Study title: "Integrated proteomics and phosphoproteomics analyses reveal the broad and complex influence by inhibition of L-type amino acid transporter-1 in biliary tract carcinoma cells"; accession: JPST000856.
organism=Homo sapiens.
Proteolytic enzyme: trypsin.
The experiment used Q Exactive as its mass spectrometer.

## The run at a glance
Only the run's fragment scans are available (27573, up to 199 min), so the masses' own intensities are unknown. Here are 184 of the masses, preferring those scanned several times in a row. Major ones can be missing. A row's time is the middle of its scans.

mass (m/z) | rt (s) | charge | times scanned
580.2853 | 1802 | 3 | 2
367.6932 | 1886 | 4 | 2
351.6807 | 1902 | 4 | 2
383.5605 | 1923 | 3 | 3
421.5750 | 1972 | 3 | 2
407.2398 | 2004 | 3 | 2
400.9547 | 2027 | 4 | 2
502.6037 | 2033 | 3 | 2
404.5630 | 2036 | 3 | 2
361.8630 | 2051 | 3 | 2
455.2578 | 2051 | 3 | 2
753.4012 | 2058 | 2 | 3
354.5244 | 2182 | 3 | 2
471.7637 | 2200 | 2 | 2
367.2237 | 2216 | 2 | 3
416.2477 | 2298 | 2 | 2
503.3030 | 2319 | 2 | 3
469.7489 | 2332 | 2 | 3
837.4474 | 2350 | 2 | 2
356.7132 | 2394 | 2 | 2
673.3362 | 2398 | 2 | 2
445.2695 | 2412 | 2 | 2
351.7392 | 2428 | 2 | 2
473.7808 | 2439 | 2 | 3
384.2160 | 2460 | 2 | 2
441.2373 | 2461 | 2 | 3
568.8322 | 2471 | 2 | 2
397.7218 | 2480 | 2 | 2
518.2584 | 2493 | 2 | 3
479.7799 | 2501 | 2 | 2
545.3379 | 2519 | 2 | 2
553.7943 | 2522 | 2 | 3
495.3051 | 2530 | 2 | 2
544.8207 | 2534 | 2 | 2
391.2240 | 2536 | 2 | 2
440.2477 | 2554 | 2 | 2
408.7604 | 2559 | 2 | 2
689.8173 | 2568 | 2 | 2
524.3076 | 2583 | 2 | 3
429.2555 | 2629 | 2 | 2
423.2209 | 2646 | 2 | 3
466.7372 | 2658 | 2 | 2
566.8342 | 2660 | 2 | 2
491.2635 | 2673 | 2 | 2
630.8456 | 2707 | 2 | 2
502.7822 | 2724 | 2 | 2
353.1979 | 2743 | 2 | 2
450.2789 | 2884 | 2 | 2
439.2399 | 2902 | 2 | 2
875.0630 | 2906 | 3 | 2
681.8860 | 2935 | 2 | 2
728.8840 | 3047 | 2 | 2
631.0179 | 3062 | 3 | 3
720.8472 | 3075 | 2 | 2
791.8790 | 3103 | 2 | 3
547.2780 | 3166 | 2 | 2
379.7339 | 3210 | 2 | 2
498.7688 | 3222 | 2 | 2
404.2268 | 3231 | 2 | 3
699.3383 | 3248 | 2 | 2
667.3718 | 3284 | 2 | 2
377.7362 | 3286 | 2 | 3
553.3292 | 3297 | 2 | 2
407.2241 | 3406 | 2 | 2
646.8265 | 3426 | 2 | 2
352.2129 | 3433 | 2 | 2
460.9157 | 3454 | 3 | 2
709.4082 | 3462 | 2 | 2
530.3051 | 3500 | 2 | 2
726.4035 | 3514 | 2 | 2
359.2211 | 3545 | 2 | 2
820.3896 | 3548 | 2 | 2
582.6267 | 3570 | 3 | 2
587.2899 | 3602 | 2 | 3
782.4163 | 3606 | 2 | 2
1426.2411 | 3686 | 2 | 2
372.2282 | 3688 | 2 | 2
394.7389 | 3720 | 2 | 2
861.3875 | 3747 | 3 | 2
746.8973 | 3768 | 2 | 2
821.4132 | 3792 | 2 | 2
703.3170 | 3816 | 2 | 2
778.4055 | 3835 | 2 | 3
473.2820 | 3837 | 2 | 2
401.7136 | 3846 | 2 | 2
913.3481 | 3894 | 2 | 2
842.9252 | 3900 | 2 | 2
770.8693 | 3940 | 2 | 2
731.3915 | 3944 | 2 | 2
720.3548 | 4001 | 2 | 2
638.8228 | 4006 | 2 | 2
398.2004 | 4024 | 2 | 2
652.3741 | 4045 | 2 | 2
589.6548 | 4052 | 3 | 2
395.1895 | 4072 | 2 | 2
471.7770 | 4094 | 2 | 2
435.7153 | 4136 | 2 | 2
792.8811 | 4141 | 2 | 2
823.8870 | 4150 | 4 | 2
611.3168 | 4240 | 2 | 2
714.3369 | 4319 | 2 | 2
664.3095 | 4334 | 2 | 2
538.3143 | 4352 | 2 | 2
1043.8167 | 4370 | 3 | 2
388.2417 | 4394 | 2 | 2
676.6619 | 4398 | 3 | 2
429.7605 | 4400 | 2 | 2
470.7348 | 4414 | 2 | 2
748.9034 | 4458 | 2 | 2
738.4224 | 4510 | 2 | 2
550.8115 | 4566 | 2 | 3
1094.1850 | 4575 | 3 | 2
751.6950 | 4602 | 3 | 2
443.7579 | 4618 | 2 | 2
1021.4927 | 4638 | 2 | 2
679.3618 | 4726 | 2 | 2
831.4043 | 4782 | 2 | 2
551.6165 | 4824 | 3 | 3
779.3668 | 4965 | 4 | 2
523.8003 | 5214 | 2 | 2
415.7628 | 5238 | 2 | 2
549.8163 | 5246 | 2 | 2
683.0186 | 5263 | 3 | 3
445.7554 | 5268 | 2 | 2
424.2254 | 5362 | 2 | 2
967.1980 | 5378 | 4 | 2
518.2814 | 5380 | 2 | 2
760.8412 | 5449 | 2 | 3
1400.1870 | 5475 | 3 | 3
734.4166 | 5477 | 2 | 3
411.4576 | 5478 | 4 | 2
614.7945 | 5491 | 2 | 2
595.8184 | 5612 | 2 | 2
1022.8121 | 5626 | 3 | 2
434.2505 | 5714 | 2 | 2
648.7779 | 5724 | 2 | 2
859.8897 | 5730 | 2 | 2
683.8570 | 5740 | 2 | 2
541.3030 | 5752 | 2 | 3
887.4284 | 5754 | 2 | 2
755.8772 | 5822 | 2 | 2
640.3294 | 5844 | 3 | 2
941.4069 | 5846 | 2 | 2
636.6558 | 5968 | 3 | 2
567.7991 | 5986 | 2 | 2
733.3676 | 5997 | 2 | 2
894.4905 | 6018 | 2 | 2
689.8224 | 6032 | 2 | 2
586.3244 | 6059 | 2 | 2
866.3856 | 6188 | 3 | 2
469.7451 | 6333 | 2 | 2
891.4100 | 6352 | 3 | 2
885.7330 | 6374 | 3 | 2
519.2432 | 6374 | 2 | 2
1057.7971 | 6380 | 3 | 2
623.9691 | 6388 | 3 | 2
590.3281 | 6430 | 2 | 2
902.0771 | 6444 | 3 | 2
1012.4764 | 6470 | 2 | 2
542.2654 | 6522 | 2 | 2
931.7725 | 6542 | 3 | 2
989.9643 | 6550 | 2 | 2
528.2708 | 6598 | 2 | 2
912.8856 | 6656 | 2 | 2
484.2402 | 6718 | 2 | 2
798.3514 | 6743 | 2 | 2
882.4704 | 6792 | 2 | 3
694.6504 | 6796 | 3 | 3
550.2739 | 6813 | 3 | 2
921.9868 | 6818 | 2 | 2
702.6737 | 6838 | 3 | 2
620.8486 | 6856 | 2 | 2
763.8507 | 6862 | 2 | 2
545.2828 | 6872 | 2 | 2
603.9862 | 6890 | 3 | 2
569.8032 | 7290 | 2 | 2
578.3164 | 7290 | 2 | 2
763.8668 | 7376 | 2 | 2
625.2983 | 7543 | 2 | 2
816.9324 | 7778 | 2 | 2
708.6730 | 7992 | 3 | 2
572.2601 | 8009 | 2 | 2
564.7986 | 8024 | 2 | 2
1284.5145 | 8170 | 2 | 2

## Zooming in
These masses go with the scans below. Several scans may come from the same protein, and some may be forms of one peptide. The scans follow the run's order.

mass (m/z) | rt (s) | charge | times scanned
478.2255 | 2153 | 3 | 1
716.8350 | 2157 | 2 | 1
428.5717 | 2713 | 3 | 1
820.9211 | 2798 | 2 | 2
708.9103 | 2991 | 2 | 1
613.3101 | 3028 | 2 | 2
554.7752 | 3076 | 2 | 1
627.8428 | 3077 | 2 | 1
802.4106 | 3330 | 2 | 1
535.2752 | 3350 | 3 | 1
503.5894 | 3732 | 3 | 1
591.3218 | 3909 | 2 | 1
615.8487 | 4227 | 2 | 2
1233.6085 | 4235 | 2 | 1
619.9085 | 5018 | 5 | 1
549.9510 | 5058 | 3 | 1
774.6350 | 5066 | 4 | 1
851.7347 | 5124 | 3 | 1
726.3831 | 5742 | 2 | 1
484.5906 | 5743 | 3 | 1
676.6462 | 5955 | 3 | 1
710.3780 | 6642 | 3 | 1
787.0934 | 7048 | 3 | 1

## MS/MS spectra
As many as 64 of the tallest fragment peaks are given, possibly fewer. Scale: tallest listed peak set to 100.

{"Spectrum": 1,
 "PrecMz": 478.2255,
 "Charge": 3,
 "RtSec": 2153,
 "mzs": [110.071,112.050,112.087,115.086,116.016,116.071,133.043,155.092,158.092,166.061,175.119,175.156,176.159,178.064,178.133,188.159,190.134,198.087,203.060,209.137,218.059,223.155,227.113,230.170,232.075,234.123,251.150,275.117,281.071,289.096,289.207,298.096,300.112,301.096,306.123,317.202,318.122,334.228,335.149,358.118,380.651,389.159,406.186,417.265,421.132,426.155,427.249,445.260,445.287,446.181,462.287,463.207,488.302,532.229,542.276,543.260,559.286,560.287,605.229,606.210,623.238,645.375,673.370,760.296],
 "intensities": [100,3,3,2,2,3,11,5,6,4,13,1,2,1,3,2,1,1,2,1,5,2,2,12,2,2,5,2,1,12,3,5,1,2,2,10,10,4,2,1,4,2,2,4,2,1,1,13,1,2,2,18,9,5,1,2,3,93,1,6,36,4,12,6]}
Possible sequences:
1. [+229.1629]-SQDLHC[+57.0215]GAC[+57.0215]R (99%)
Fragment annotation: imm. H at 110.071 | imm. R-17 at 112.087 | imm. C(cam) at 133.043 | y1-17 at 158.092 | y1 at 175.119 | int C[+57.0215]G at 218.059 | int LH-28 at 223.155 | whole tag at 230.170 | int AC[+57.0215] at 232.075 | int LH at 251.150 | int C[+57.0215]GA at 289.096 | a1 at 289.207 | int HC[+57.0215] at 298.096 | b1 at 317.202 | y2-17 at 318.122 | y2 at 335.149 | y6^2 at 380.651 | y3-17 at 389.159 | y3 at 406.186 | a2 at 417.265 | int HC[+57.0215]GA at 426.155 | b2-18 at 427.249 | b2 at 445.260 | y4-17 at 446.181 | y4 at 463.207 | b3-18 at 542.276 | b3-17 at 543.260 | b3 at 560.287 | y5-17 at 606.210 | y5 at 623.238 | a4 at 645.375 | b4 at 673.370 | y6 at 760.296

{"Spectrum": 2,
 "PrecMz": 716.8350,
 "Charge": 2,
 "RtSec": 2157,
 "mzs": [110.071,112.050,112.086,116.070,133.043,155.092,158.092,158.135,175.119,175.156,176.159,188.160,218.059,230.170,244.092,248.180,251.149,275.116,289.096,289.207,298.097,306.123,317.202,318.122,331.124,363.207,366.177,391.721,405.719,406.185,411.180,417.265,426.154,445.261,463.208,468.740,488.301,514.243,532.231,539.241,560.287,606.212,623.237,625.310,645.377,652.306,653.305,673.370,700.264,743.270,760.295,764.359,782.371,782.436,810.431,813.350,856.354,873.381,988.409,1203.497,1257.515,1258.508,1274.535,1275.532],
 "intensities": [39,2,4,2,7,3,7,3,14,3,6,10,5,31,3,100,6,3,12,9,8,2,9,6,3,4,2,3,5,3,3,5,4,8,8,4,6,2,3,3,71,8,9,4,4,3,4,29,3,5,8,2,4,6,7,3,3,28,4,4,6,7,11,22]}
Same neutral mass as scan 1, in a different charge state and at about the same time. Shared peaks include that scan's b2, b3, b4, y1, y3, y4, y5 and y6.
Possible sequences:
1. [+229.1629]-SQDLHC[+57.0215]GAC[+57.0215]R (99%)
Fragment annotation: imm. H at 110.071 | imm. R-17 at 112.086 | imm. C(cam) at 133.043 | y1-17 at 158.092 | y1 at 175.119 | int C[+57.0215]G at 218.059 | whole tag at 230.170 | int QD at 244.092 | int LH at 251.149 | int C[+57.0215]GA at 289.096 | a1 at 289.207 | int HC[+57.0215] at 298.097 | b1 at 317.202 | y2-17 at 318.122 | int DLH at 366.177 | b5^2 at 405.719 | y3 at 406.185 | int LHC[+57.0215] at 411.180 | a2 at 417.265 | int HC[+57.0215]GA at 426.154 | b2 at 445.261 | y4 at 463.208 | b7^2 at 514.243 | b3 at 560.287 | y5-17 at 606.212 | y5 at 623.237 | a4 at 645.377 | b4 at 673.370 | y6-17 at 743.270 | y6 at 760.295 | a5 at 782.436 | b5 at 810.431 | y7-17 at 856.354 | y7 at 873.381 | y8 at 988.409

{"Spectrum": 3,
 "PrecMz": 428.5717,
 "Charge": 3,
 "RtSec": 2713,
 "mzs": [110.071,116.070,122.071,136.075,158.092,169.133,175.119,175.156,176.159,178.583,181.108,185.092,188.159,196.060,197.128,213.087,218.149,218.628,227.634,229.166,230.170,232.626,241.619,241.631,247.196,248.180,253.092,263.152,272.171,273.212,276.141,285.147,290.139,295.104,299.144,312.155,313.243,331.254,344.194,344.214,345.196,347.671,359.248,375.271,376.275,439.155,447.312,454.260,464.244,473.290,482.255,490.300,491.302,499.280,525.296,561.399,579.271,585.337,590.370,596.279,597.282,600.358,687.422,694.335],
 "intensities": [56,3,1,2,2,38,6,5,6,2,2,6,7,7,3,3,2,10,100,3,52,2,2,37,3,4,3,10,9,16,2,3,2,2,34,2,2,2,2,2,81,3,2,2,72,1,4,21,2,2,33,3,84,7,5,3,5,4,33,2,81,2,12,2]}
Possible sequences:
1. [+229.1629]-DHDPVDK[+229.1629] (99%)
Fragment annotation: imm. H at 110.071 | int PV-28 at 169.133 | int DP-28 at 185.092 | int PV at 197.128 | int DP at 213.087 | whole tag at 230.170 | b2-18^2 at 232.626 | b2^2 at 241.631 | int HD at 253.092 | b3-18^2 at 290.139 | b3^2 at 299.144 | int DPV at 312.155 | y4^2 at 344.214 | b1 at 345.196 | b4^2 at 347.671 | y1-17 at 359.248 | y1 at 376.275 | a2 at 454.260 | b2-18 at 464.244 | y2-18 at 473.290 | b2 at 482.255 | y2 at 491.302 | b3-18 at 579.271 | y3 at 590.370 | b3 at 597.282 | y4 at 687.422 | b4 at 694.335

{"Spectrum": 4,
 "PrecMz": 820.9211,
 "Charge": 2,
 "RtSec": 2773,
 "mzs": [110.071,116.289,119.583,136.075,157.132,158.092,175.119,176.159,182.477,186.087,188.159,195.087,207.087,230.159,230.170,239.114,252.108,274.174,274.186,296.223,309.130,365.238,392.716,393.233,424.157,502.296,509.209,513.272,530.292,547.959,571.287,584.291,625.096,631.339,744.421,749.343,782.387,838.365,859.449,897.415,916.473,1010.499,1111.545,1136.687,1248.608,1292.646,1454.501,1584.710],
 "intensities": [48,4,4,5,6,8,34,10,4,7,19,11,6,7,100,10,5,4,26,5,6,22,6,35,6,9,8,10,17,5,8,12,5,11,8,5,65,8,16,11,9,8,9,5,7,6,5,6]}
Possible sequences:
1. [+229.1629]-YHTIN[+0.9840]GHNAEVR (99%)
Fragment annotation: imm. H at 110.071 | imm. Y at 136.075 | y1-17 at 158.092 | y1 at 175.119 | int NA at 186.087 | int GH at 195.087 | whole tag at 230.170 | int HT at 239.114 | int HN at 252.108 | y2 at 274.186 | int GHN at 309.130 | a1 at 365.238 | b1 at 393.233 | int N[+0.9840]GHN at 424.157 | a2 at 502.296 | b2 at 530.292 | y5-17 at 571.287 | b8^2 at 584.291 | b3 at 631.339 | b4 at 744.421 | y7 at 782.387 | b5 at 859.449 | y8 at 897.415 | b6 at 916.473 | y9 at 1010.499 | y10 at 1111.545 | y11 at 1248.608

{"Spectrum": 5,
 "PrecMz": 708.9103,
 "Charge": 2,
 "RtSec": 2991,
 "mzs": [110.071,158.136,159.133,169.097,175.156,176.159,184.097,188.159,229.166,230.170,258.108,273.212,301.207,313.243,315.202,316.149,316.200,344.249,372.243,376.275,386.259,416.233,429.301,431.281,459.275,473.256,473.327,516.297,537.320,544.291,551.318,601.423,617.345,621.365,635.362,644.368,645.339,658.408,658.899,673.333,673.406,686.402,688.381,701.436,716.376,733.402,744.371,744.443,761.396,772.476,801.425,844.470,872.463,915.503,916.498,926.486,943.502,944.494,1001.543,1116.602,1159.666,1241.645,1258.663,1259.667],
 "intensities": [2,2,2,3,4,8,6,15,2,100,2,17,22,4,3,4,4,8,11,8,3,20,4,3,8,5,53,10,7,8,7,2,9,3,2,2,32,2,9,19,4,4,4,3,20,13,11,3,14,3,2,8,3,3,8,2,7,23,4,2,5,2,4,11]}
Possible sequences: unassigned

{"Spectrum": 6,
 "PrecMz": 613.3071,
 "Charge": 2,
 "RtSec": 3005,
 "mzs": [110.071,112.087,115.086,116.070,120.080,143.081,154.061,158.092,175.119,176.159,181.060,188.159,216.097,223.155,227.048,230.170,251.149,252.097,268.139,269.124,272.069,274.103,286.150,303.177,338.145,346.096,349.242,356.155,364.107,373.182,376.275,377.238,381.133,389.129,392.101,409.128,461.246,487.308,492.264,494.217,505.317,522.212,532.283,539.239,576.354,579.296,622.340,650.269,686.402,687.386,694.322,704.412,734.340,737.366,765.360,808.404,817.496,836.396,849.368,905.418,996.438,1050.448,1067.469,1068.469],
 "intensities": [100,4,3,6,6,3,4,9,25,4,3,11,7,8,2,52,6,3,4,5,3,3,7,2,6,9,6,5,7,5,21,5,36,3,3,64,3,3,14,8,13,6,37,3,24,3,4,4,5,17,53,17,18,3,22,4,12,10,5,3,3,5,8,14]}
Possible sequences:
1. [+229.1629]-FDSDAASQR (99%)
Fragment annotation: imm. R-17 at 112.087 | imm. F at 120.080 | y1-17 at 158.092 | y1 at 175.119 | whole tag at 230.170 | int SDA at 274.103 | y2-17 at 286.150 | y2 at 303.177 | a1 at 349.242 | y3-17 at 373.182 | b1 at 377.238 | int DSDA at 389.129 | y4 at 461.246 | b2 at 492.264 | y5 at 532.283 | b3 at 579.296 | b4 at 694.322 | y7 at 734.340 | a5 at 737.366 | b5 at 765.360 | a6 at 808.404 | b6 at 836.396 | y8 at 849.368 | b7-18 at 905.418

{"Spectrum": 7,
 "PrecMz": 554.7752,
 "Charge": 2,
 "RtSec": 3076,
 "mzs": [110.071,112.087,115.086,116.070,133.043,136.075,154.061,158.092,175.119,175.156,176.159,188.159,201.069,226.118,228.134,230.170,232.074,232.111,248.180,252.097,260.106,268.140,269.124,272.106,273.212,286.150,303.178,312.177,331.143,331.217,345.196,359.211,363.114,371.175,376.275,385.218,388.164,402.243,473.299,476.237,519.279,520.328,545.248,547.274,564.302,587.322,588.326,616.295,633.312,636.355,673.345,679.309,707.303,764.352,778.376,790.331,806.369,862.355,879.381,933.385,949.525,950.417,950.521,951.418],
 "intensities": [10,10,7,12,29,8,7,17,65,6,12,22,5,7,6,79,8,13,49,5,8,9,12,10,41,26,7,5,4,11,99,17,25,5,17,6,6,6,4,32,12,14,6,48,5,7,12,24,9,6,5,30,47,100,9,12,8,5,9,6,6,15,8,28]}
Possible sequences:
1. [+229.1629]-N[+0.9840]MAC[+57.0215]VQR (99%)
Fragment annotation: imm. R-17 at 112.087 | imm. C(cam) at 133.043 | y1-17 at 158.092 | y1 at 175.119 | int VQ at 228.134 | whole tag at 230.170 | int AC[+57.0215] at 232.074 | int C[+57.0215]V-28 at 232.111 | int C[+57.0215]V at 260.106 | y2-17 at 286.150 | y2 at 303.178 | int AC[+57.0215]V at 331.143 | b1 at 345.196 | int MAC[+57.0215] at 363.114 | y3-17 at 385.218 | int C[+57.0215]VQ at 388.164 | y3 at 402.243 | b2 at 476.237 | a3 at 519.279 | y4-17 at 545.248 | b3 at 547.274 | y5 at 633.312 | a4 at 679.309 | b4 at 707.303 | y6 at 764.352 | a5 at 778.376 | b5 at 806.369

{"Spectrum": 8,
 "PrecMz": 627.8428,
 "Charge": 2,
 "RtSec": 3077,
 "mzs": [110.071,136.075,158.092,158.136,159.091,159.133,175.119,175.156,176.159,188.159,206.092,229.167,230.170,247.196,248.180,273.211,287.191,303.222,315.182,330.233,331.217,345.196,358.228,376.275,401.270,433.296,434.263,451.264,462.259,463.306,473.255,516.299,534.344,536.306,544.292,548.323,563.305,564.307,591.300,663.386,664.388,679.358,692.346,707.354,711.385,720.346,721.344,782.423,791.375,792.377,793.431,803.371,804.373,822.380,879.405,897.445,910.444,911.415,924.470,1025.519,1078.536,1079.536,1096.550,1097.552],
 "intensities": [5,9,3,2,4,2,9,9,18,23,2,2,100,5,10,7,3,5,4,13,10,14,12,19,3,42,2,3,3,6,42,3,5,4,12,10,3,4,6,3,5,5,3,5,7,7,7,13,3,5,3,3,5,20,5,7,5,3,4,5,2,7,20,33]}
Possible sequences:
1. [+229.1629]-QDAYDGK[+229.1629] (99%)
Fragment annotation: imm. Y at 136.075 | whole tag at 230.170 | a1 at 330.233 | b1 at 358.228 | y1 at 376.275 | y2 at 433.296 | b2 at 473.255 | a3 at 516.299 | b3 at 544.292 | y3 at 548.323 | a4 at 679.358 | b4 at 707.354 | y4 at 711.385 | y5 at 782.423 | b5-18 at 804.373 | b5 at 822.380 | b6 at 879.405 | y6 at 897.445

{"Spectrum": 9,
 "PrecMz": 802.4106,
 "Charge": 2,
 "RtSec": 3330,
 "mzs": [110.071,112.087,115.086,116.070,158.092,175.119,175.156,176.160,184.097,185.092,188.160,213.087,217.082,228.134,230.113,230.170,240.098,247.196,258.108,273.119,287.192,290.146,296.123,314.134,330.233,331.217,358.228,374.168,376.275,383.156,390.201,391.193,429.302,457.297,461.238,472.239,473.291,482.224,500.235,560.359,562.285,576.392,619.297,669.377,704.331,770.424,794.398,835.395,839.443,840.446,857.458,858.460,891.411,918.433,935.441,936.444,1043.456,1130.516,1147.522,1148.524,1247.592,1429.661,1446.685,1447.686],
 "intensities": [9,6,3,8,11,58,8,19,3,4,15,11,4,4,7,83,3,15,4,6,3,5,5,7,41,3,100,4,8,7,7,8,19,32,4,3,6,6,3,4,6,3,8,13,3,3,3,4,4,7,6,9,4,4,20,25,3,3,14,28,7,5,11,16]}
Possible sequences:
1. [+229.1629]-QVPDTSVQETDR (99%)
Fragment annotation: imm. R-17 at 112.087 | y1-17 at 158.092 | y1 at 175.119 | int PD-28 at 185.092 | int PD at 213.087 | int DT at 217.082 | int VQ at 228.134 | int QE-28 at 230.113 | whole tag at 230.170 | int QE-18 at 240.098 | int QE at 258.108 | y2-17 at 273.119 | y2 at 290.146 | int PDT-18 at 296.123 | int PDT at 314.134 | a1 at 330.233 | b1 at 358.228 | y3-17 at 374.168 | y3 at 391.193 | a2 at 429.302 | b2 at 457.297 | int PDTSV at 500.235 | b4 at 669.377 | b5 at 770.424 | b6-18 at 839.443 | b6 at 857.458 | y8 at 935.441 | y10 at 1147.522

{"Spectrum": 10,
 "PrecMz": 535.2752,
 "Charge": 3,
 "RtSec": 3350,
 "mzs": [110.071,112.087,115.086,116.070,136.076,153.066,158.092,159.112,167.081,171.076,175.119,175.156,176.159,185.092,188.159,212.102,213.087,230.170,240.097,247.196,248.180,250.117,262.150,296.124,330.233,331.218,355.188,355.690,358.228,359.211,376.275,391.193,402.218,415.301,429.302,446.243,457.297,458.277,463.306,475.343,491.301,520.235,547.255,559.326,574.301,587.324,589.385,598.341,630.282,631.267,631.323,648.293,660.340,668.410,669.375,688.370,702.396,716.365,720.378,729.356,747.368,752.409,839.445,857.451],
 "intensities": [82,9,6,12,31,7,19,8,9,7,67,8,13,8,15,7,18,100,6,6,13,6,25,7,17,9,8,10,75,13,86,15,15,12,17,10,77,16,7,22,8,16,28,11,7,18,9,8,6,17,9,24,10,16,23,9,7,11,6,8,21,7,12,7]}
The same neutral mass as scan 9, in a different charge state and at about the same time. The peaks in common include scan 9's b1, b2, b4, b6, y1 and y3.
Possible sequences:
1. [+229.1629]-QVPDTSVQETDR (99%)
Fragment annotation: imm. R-17 at 112.087 | y1-17 at 158.092 | y1 at 175.119 | whole tag at 230.170 | a1 at 330.233 | b1 at 358.228 | y3 at 391.193 | a2 at 429.302 | b2 at 457.297 | y4 at 520.235 | y5-18 at 630.282 | y5-17 at 631.267 | y5 at 648.293 | b4 at 669.375 | y6-18 at 729.356 | y6 at 747.368 | b5-18 at 752.409 | b6-18 at 839.445 | b6 at 857.451

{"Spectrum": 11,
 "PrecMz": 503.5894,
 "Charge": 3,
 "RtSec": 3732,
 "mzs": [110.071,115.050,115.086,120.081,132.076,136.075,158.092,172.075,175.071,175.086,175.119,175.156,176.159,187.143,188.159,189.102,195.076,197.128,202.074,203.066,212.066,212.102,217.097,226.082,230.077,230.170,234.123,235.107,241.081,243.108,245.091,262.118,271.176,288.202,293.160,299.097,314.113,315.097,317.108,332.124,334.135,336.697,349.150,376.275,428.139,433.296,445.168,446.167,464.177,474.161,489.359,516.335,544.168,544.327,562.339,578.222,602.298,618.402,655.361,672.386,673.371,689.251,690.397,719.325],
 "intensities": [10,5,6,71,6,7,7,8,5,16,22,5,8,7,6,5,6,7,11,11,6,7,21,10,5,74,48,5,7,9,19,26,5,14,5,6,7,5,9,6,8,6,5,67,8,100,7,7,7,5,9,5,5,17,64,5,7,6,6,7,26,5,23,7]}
Possible sequences:
1. NFSDNQLQEGK[+229.1629] (99%)
Fragment annotation: imm. F at 120.081 | int SD-28 at 175.071 | int SD at 203.066 | int FS-18 at 217.097 | int DN at 230.077 | whole tag at 230.170 | a2 at 234.123 | int FS at 235.107 | int NQ at 243.108 | b2-17 at 245.091 | b2 at 262.118 | int SDN-18 at 299.097 | int SDN at 317.108 | b3-17 at 332.124 | y4-18^2 at 336.697 | b3 at 349.150 | y1 at 376.275 | y2 at 433.296 | int SDNQ at 445.168 | b4-18 at 446.167 | b4 at 464.177 | y3-18 at 544.327 | y3 at 562.339 | b5 at 578.222 | y4-18 at 672.386 | y4-17 at 673.371 | b6-17 at 689.251 | y4 at 690.397

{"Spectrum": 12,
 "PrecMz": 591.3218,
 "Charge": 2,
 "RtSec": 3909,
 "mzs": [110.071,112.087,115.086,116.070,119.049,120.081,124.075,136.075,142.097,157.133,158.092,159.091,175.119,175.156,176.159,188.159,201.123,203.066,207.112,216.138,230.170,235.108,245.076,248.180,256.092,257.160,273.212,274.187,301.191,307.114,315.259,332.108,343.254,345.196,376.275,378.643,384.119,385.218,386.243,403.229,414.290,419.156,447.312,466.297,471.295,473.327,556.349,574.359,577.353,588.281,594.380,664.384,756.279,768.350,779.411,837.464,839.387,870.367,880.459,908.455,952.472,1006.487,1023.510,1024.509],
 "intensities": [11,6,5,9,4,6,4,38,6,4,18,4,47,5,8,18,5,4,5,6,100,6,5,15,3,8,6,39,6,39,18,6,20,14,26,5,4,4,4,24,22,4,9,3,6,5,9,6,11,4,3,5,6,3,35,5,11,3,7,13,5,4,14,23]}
Possible sequences:
1. [+229.1629]-IAYSDEVR (99%)
Fragment annotation: imm. R-17 at 112.087 | imm. Y at 136.075 | y1-17 at 158.092 | y1 at 175.119 | int SD at 203.066 | int AY-28 at 207.112 | whole tag at 230.170 | int AY at 235.108 | int DE at 245.076 | y2-17 at 257.160 | y2 at 274.187 | a1 at 315.259 | int SDE at 332.108 | b1 at 343.254 | y3-18 at 385.218 | y3 at 403.229 | b2 at 414.290 | b3 at 577.353 | b4 at 664.384 | y6 at 768.350 | b5 at 779.411 | y7 at 839.387 | a6 at 880.459 | b6 at 908.455

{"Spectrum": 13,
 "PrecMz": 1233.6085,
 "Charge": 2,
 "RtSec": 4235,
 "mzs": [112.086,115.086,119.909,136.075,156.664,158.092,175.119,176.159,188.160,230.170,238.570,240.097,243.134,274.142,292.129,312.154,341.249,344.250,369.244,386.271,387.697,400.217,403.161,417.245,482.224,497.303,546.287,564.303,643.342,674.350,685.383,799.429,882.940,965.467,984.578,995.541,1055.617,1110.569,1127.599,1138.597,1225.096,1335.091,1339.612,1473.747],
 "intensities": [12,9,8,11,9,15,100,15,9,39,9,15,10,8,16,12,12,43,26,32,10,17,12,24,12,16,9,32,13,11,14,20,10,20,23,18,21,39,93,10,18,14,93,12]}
Possible sequences:
1. [+229.1629]-RQTSGGPVDASSEYQQELER (90%)
Fragment annotation: imm. R-17 at 112.086 | imm. Y at 136.075 | y1-17 at 158.092 | y1 at 175.119 | whole tag at 230.170 | int EL at 243.134 | int YQ at 292.129 | int PVD at 312.154 | b1 at 386.271 | y3-17 at 400.217 | y3 at 417.245 | b2-17 at 497.303 | y4 at 546.287 | b11^2 at 643.342 | y5 at 674.350 | b4-17 at 685.383 | b6-17 at 799.429 | y7 at 965.467 | b8-17 at 995.541 | b9-17 at 1110.569 | b9 at 1127.599 | prec-17^2 at 1225.096 | y11 at 1339.612

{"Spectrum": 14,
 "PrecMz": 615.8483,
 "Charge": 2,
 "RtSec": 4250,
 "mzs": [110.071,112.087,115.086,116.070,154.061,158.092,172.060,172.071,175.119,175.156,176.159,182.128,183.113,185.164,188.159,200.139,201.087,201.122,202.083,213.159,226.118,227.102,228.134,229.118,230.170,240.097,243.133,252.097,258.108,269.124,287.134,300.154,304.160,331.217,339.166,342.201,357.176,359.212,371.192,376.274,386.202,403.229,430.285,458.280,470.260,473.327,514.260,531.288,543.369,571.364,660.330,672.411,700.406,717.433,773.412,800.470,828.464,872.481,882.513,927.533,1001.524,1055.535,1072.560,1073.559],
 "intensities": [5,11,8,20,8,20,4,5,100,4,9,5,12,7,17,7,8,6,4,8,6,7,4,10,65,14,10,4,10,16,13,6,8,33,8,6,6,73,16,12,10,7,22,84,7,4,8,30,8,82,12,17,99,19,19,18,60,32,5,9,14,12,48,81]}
Possible sequences:
1. [+229.1629]-EVLEQVER (99%)
Fragment annotation: imm. R-17 at 112.087 | y1-17 at 158.092 | y1 at 175.119 | int VL-28 at 185.164 | int QV-28 at 200.139 | int VE-28 at 201.122 | int VL at 213.159 | int QV at 228.134 | int VE at 229.118 | whole tag at 230.170 | int EQ-18 at 240.097 | int LE at 243.133 | int EQ at 258.108 | y2-17 at 287.134 | y2 at 304.160 | a1 at 331.217 | int EQV-18 at 339.166 | int VLE at 342.201 | int EQV at 357.176 | b1 at 359.212 | int LEQ at 371.192 | y3-17 at 386.202 | y3 at 403.229 | a2 at 430.285 | b2 at 458.280 | int VLEQ at 470.260 | y4-17 at 514.260 | y4 at 531.288 | a3 at 543.369 | b3 at 571.364 | y5 at 660.330 | a4 at 672.411 | b4 at 700.406 | y6 at 773.412 | a5 at 800.470 | b5 at 828.464 | y7 at 872.481 | b6 at 927.533

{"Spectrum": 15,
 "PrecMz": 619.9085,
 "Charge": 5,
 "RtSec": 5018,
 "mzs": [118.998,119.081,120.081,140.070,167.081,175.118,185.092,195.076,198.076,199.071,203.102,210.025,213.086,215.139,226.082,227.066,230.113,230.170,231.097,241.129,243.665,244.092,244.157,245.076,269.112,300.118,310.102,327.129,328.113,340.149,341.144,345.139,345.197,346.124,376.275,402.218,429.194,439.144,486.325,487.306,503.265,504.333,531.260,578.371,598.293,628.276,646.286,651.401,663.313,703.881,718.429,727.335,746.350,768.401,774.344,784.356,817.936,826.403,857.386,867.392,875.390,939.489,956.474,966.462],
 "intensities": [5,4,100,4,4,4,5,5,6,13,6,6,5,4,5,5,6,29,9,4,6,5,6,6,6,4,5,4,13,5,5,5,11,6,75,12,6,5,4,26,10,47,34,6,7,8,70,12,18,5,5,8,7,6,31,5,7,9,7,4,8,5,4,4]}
Possible sequences:
1. [+229.1629]-DGEDQTQDTELVETRPAGDGTFQK[+229.1629] (99%)
Fragment annotation: imm. F at 120.081 | int TE-28 at 203.102 | int TE-18 at 213.086 | int ED-18 at 227.066 | int QT at 230.113 | whole tag at 230.170 | int TE at 231.097 | int DQ at 244.092 | y2-17^2 at 244.157 | int ED at 245.076 | int DQT-18 at 327.129 | int DTE-18 at 328.113 | int PAGD at 341.144 | int DQT at 345.139 | b1 at 345.197 | int DTE at 346.124 | y1 at 376.275 | b2 at 402.218 | y2-18 at 486.325 | y2-17 at 487.306 | a3 at 503.265 | y2 at 504.333 | b3 at 531.260 | b4-18 at 628.276 | b4 at 646.286 | y3 at 651.401 | y11^2 at 703.881 | a5 at 746.350 | y12^2 at 768.401 | b5 at 774.344 | y13^2 at 817.936 | b6-18 at 857.386 | b6 at 875.390

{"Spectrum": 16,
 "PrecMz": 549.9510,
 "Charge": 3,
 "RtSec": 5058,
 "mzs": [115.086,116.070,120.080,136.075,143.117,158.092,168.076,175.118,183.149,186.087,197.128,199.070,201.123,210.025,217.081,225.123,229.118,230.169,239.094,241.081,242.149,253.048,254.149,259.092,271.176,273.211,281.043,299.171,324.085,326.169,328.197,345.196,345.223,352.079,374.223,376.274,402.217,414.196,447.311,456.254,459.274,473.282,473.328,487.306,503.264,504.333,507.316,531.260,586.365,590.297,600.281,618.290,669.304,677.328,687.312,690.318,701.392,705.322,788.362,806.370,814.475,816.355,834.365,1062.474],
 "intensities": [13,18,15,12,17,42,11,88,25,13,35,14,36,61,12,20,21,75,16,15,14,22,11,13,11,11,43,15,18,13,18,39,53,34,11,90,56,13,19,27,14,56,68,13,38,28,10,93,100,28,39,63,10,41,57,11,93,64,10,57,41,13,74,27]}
Possible sequences:
1. [+229.1629]-N[+0.9840]GESSELDLQGIR (99%)
Fragment annotation: y1-17 at 158.092 | y1 at 175.118 | int QG at 186.087 | int ES-18 at 199.070 | int LD-28 at 201.123 | int ES at 217.081 | int LD at 229.118 | whole tag at 230.169 | int LQ at 242.149 | y2-17 at 271.176 | int LQG at 299.171 | y3-17 at 328.197 | b1 at 345.196 | y3 at 345.223 | a2 at 374.223 | b2 at 402.217 | int DLQG at 414.196 | y4-17 at 456.254 | y4 at 473.282 | a3 at 503.264 | b3 at 531.260 | y5 at 586.365 | a4 at 590.297 | b4-18 at 600.281 | b4 at 618.290 | a5 at 677.328 | b5-18 at 687.312 | y6 at 701.392 | b5 at 705.322 | a6 at 806.370 | y7 at 814.475 | b6-18 at 816.355 | b6 at 834.365 | b8 at 1062.474

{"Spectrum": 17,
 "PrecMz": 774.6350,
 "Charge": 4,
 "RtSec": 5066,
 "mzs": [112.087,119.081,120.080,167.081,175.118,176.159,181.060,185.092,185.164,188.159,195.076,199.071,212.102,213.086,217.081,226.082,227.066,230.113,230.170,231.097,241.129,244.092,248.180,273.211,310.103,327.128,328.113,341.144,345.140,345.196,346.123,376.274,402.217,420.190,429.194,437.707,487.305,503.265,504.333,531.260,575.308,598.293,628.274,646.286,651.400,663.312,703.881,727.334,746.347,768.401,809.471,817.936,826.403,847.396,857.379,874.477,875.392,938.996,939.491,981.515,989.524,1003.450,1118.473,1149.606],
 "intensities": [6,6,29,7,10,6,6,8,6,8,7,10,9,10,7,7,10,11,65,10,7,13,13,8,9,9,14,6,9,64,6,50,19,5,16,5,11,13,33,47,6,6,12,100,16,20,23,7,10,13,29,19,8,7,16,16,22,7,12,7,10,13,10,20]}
The same neutral mass as scan 15, at another charge. Recurring here: scan 15's b4, b6, y1, y2, y3, y11^2, y12^2 and y13^2.
Possible sequences:
1. [+229.1629]-DGEDQTQDTELVETRPAGDGTFQK[+229.1629] (99%)
Fragment annotation: imm. R-17 at 112.087 | imm. F at 120.080 | int DT-18 at 199.071 | int QT-18 at 212.102 | int TE-18 at 213.086 | int DT at 217.081 | int QT at 230.113 | whole tag at 230.170 | int TE at 231.097 | int DQ at 244.092 | int DQT-18 at 327.128 | int DTE-18 at 328.113 | int PAGD at 341.144 | int DQT at 345.140 | b1 at 345.196 | int DTE at 346.123 | y1 at 376.274 | b2 at 402.217 | y2-17 at 487.305 | a3 at 503.265 | y2 at 504.333 | b3 at 531.260 | y9^2 at 575.308 | b4-18 at 628.274 | b4 at 646.286 | y3 at 651.400 | y11^2 at 703.881 | y12^2 at 768.401 | y5 at 809.471 | y13^2 at 817.936 | a6 at 847.396 | b6-18 at 857.379 | y14^2 at 874.477 | b6 at 875.392 | y15^2 at 938.996 | y15^2+i at 939.491 | y7 at 981.515 | y16^2 at 989.524 | b7 at 1003.450 | b8 at 1118.473 | y9 at 1149.606

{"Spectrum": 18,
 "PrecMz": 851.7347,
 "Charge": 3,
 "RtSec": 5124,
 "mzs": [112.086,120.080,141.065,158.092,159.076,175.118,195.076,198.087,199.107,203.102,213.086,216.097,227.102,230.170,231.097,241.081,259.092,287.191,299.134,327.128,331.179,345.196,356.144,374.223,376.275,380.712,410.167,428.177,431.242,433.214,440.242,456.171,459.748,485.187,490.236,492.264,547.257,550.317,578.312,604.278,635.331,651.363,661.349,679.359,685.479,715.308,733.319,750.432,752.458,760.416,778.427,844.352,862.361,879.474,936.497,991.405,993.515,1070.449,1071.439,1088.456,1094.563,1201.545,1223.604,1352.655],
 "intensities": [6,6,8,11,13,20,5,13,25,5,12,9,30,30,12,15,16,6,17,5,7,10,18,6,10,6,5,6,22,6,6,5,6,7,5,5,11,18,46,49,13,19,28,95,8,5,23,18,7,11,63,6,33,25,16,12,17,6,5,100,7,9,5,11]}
Possible sequences:
1. [+229.1629]-GSGFTVTGGTEELPEEEGGGGSGGR (99%)
Fragment annotation: imm. R-17 at 112.086 | imm. F at 120.080 | int TG-18 at 141.065 | y1-17 at 158.092 | int TG at 159.076 | y1 at 175.118 | int TGG-18 at 198.087 | int PE-28 at 199.107 | int TE-28 at 203.102 | int TE-18 at 213.086 | int TGG at 216.097 | int PE at 227.102 | whole tag at 230.170 | int TE at 231.097 | int EE-18 at 241.081 | int EE at 259.092 | b1 at 287.191 | int PEE at 356.144 | b2 at 374.223 | b3 at 431.242 | y5 at 433.214 | int PEEE at 485.187 | y6 at 490.236 | y7 at 547.257 | a4 at 550.317 | b4 at 578.312 | y8 at 604.278 | a5 at 651.363 | b5-18 at 661.349 | b5 at 679.359 | y9-18 at 715.308 | y9 at 733.319 | a6 at 750.432 | b6-18 at 760.416 | b6 at 778.427 | y10-18 at 844.352 | y10 at 862.361 | b7 at 879.474 | b8 at 936.497 | y11 at 991.405 | b9 at 993.515 | y12-18 at 1070.449 | y12-17 at 1071.439 | y12 at 1088.456 | b10 at 1094.563 | y13 at 1201.545 | b11 at 1223.604 | b12 at 1352.655

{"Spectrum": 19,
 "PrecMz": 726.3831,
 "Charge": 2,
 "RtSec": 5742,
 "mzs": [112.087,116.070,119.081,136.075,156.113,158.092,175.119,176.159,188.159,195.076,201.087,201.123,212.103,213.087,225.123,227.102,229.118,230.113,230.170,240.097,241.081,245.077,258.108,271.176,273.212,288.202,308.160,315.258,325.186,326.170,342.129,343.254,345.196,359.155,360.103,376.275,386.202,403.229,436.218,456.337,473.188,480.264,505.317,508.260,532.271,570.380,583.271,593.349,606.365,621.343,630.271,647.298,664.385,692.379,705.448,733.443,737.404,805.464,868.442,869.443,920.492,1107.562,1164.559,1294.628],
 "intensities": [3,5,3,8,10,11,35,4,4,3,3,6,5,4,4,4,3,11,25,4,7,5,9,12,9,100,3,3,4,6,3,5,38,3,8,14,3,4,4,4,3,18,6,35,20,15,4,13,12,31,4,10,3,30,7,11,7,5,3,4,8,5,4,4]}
Possible sequences:
1. [+229.1629]-DYIALN[+0.9840]EDLR (95%)
Fragment annotation: imm. R-17 at 112.087 | imm. Y at 136.075 | y1-17 at 158.092 | y1 at 175.119 | int LN[+0.9840]-28 at 201.123 | int LN[+0.9840] at 229.118 | whole tag at 230.170 | int N[+0.9840]E at 245.077 | y2-17 at 271.176 | y2 at 288.202 | b1 at 345.196 | int N[+0.9840]ED at 360.103 | y3-17 at 386.202 | y3 at 403.229 | int LN[+0.9840]ED at 473.188 | a2 at 480.264 | b2 at 508.260 | y4 at 532.271 | a3 at 593.349 | b3 at 621.343 | y5-17 at 630.271 | y5 at 647.298 | a4 at 664.385 | b4 at 692.379 | b5 at 805.464 | b6 at 920.492 | y9 at 1107.562 | b8 at 1164.559

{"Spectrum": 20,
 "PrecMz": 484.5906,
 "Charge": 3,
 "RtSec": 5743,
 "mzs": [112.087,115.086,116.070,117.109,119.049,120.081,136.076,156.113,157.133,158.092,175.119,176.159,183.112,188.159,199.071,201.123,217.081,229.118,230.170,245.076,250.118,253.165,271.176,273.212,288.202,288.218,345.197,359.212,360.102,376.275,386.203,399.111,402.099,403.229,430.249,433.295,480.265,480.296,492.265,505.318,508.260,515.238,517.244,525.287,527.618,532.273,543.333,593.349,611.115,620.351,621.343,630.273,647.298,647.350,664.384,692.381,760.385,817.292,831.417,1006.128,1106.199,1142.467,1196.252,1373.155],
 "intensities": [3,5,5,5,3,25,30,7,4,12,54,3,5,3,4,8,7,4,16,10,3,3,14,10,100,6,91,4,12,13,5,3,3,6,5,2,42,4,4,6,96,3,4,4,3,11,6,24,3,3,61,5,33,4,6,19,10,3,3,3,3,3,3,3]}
The same neutral mass as scan 19, at another charge and at about the same time. Shared peaks include scan 19's b2, b3, b4, y1, y2, y3, y4 and y5.
Possible sequences:
1. [+229.1629]-DYIALN[+0.9840]EDLR (95%)
Fragment annotation: imm. R-17 at 112.087 | imm. Y at 136.076 | y1-17 at 158.092 | y1 at 175.119 | int LN[+0.9840]-28 at 201.123 | int N[+0.9840]E-28 at 217.081 | int LN[+0.9840] at 229.118 | whole tag at 230.170 | int N[+0.9840]E at 245.076 | y2-17 at 271.176 | y2 at 288.202 | b1 at 345.197 | int N[+0.9840]ED at 360.102 | y3-17 at 386.203 | y3 at 403.229 | a2 at 480.265 | b2 at 508.260 | y4 at 532.273 | a3 at 593.349 | b3 at 621.343 | y5-17 at 630.273 | y5 at 647.298 | a4 at 664.384 | b4 at 692.381 | y6 at 760.385 | y7 at 831.417

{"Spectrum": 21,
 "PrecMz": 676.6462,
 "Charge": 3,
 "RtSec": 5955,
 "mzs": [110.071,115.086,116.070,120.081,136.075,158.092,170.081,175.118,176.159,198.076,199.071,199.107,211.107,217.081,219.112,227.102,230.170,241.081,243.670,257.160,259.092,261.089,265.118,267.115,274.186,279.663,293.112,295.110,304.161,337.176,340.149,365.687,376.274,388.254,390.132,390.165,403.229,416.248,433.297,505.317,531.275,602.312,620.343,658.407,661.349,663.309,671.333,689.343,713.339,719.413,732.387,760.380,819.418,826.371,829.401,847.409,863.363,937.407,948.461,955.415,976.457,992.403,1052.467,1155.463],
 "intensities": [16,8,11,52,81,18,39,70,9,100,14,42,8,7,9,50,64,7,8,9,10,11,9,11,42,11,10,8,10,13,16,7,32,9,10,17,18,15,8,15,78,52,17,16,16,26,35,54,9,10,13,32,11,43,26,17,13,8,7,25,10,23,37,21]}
Possible sequences:
1. [+229.1629]-WDASASEPEYMEEVR (99%)
Fragment annotation: imm. Y at 136.075 | y1-17 at 158.092 | y1 at 175.118 | int SE-18 at 199.071 | int EP-28 at 199.107 | int SE at 217.081 | int EP at 227.102 | whole tag at 230.170 | int EE-18 at 241.081 | y2-17 at 257.160 | int EE at 259.092 | int ME at 261.089 | int EY-28 at 265.118 | int YM-28 at 267.115 | y2 at 274.186 | int EY at 293.112 | int YM at 295.110 | a1 at 388.254 | int MEE at 390.132 | int PEY at 390.165 | y3 at 403.229 | b1 at 416.248 | b2 at 531.275 | b3 at 602.312 | a4 at 661.349 | y5 at 663.309 | b4-18 at 671.333 | b4 at 689.343 | a5 at 732.387 | b5 at 760.380 | a6 at 819.418 | y6 at 826.371 | b6-18 at 829.401 | b6 at 847.409 | y7-18 at 937.407 | a7 at 948.461 | y7 at 955.415 | b7 at 976.457 | y8 at 1052.467

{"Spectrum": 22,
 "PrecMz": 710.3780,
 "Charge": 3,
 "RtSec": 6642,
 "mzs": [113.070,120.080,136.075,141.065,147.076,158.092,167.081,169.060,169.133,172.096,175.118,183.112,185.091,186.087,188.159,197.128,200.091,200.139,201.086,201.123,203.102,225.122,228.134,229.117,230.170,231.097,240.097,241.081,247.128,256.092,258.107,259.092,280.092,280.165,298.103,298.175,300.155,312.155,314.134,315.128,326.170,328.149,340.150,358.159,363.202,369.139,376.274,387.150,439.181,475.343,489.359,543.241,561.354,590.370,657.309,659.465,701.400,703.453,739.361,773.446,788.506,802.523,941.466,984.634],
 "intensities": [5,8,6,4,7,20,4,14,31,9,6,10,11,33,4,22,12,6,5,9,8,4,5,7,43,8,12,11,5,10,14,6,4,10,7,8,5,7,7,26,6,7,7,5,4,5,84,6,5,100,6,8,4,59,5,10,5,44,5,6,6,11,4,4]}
Possible sequences:
1. NAELDPVTTEEQVLDVK[+229.1629] (99%)
Fragment annotation: a2 at 158.092 | b2-17 at 169.060 | int PV-28 at 169.133 | int VT-18 at 183.112 | int TT-18 at 185.091 | b2 at 186.087 | int PV at 197.128 | int QV-28 at 200.139 | int AE at 201.086 | int VT at 201.123 | int TT at 203.102 | int QV at 228.134 | int LD at 229.117 | whole tag at 230.170 | int TE at 231.097 | int EQ-18 at 240.097 | int EE-18 at 241.081 | int EQ at 258.107 | int EE at 259.092 | int PVT-18 at 280.165 | b3-17 at 298.103 | int PVT at 298.175 | int DPV at 312.155 | b3 at 315.128 | int LDP at 326.170 | int ELD-18 at 340.150 | int ELD at 358.159 | int EEQ-18 at 369.139 | y1 at 376.274 | int EEQ at 387.150 | y2 at 475.343 | b5 at 543.241 | y3 at 590.370 | int PVTTEE at 657.309 | y4 at 703.453 | b7 at 739.361 | y5 at 802.523

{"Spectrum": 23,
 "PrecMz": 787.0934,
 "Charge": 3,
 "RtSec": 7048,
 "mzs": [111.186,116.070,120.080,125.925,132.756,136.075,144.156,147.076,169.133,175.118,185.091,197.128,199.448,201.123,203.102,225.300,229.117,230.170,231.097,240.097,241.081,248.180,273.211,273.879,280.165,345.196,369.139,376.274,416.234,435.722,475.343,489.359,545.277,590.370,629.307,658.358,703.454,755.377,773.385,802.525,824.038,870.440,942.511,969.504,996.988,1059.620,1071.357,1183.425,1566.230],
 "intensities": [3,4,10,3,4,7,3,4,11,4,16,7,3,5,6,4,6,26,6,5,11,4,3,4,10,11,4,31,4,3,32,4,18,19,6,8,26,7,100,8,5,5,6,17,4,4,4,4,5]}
Against scan 22, the neutral mass is about 230.15 Da heavier. The peaks in common include that scan's y1, y2, y3, y4 and y5. Shifted by that mass: scan 22's b2 to 416.234, b3 to 545.277, b5 to 773.385, b7 to 969.504.
Possible sequences:
1. [+229.1629]-N[+0.9840]AELDPVTTEEQVLDVK[+229.1629] (99%)
Fragment annotation: int PV-28 at 169.133 | int TT-18 at 185.091 | int PV at 197.128 | int VT at 201.123 | int TT at 203.102 | int LD at 229.117 | whole tag at 230.170 | int TE at 231.097 | b1 at 345.196 | y1 at 376.274 | b2 at 416.234 | y2 at 475.343 | b3 at 545.277 | y3 at 590.370 | b4 at 658.358 | y4 at 703.454 | b5-18 at 755.377 | b5 at 773.385 | y5 at 802.525 | b6 at 870.440 | b7 at 969.504 | y7 at 1059.620

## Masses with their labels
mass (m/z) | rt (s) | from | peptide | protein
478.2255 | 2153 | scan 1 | [+229.1629]-SQDLHC[+57.0215]GAC[+57.0215]R | CNPY2
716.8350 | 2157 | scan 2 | [+229.1629]-SQDLHC[+57.0215]GAC[+57.0215]R | CNPY2
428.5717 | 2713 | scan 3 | [+229.1629]-DHDPVDK[+229.1629] | HNRNPA2B1
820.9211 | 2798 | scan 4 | [+229.1629]-YHTIN[+0.9840]GHNAEVR | HNRNPA2B1
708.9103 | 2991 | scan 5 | unassigned | -
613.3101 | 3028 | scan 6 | [+229.1629]-FDSDAASQR | HLA-A
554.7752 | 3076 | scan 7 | [+229.1629]-N[+0.9840]MAC[+57.0215]VQR | TAGLN2
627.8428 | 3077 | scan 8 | [+229.1629]-QDAYDGK[+229.1629] | HLA-A
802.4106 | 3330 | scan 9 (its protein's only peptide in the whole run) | [+229.1629]-QVPDTSVQETDR | EMC4 (rests on one peptide)
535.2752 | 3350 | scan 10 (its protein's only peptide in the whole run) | [+229.1629]-QVPDTSVQETDR | EMC4 (rests on one peptide)
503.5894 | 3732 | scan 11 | NFSDNQLQEGK[+229.1629] | TAGLN2
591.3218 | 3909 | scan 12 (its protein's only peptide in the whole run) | [+229.1629]-IAYSDEVR | VTI1A (rests on one peptide)
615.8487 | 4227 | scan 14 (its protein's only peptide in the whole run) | [+229.1629]-EVLEQVER | YES1 (or a close relative) (rests on one peptide)
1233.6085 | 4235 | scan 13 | [+229.1629]-RQTSGGPVDASSEYQQELER | ATP5PF
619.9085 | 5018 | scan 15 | [+229.1629]-DGEDQTQDTELVETRPAGDGTFQK[+229.1629] | HLA-A (or a close relative)
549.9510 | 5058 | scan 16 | [+229.1629]-N[+0.9840]GESSELDLQGIR | CNPY2
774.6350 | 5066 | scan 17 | [+229.1629]-DGEDQTQDTELVETRPAGDGTFQK[+229.1629] | HLA-A (or a close relative)
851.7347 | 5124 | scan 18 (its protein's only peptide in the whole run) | [+229.1629]-GSGFTVTGGTEELPEEEGGGGSGGR | MED12 (rests on one peptide)
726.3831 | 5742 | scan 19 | [+229.1629]-DYIALN[+0.9840]EDLR | HLA-A (or a close relative)
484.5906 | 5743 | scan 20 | [+229.1629]-DYIALN[+0.9840]EDLR | HLA-A (or a close relative)
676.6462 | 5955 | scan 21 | [+229.1629]-WDASASEPEYMEEVR | MFN2
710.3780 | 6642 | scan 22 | NAELDPVTTEEQVLDVK[+229.1629] | MFN2
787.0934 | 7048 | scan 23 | [+229.1629]-N[+0.9840]AELDPVTTEEQVLDVK[+229.1629] | MFN2

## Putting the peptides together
- Scans 1, 2 and 16: 2 peptides of Protein canopy homolog 2 (CNPY2, Q9Y2B0). These scans cover residues 23-32 and 112-124 of its 182 residues.
- Scans 3 and 4: 2 peptides of Heterogeneous nuclear ribonucleoproteins A2/B1 (HNRNPA2B1, P22626). These scans cover residues 162-168 and 174-185 of its 353 residues.
- Scans 6, 8, 15, 17, 19 and 20: 4 peptides of HLA class I histocompatibility antigen, A alpha chain (HLA-A, P04439). These scans cover residues 60-68, 139-155 and 244-267 of its 365 residues. 2 of the peptides could also come from a close relative.
- Scans 7 and 11: 2 peptides of Transgelin-2 (TAGLN2, P37802). These scans cover residues 121-127 and 161-171 of its 199 residues.
- Scans 21, 22 and 23: 2 peptides of Mitofusin-2 (MFN2, O95140). These scans cover residues 63-79 and 260-274 of its 757 residues.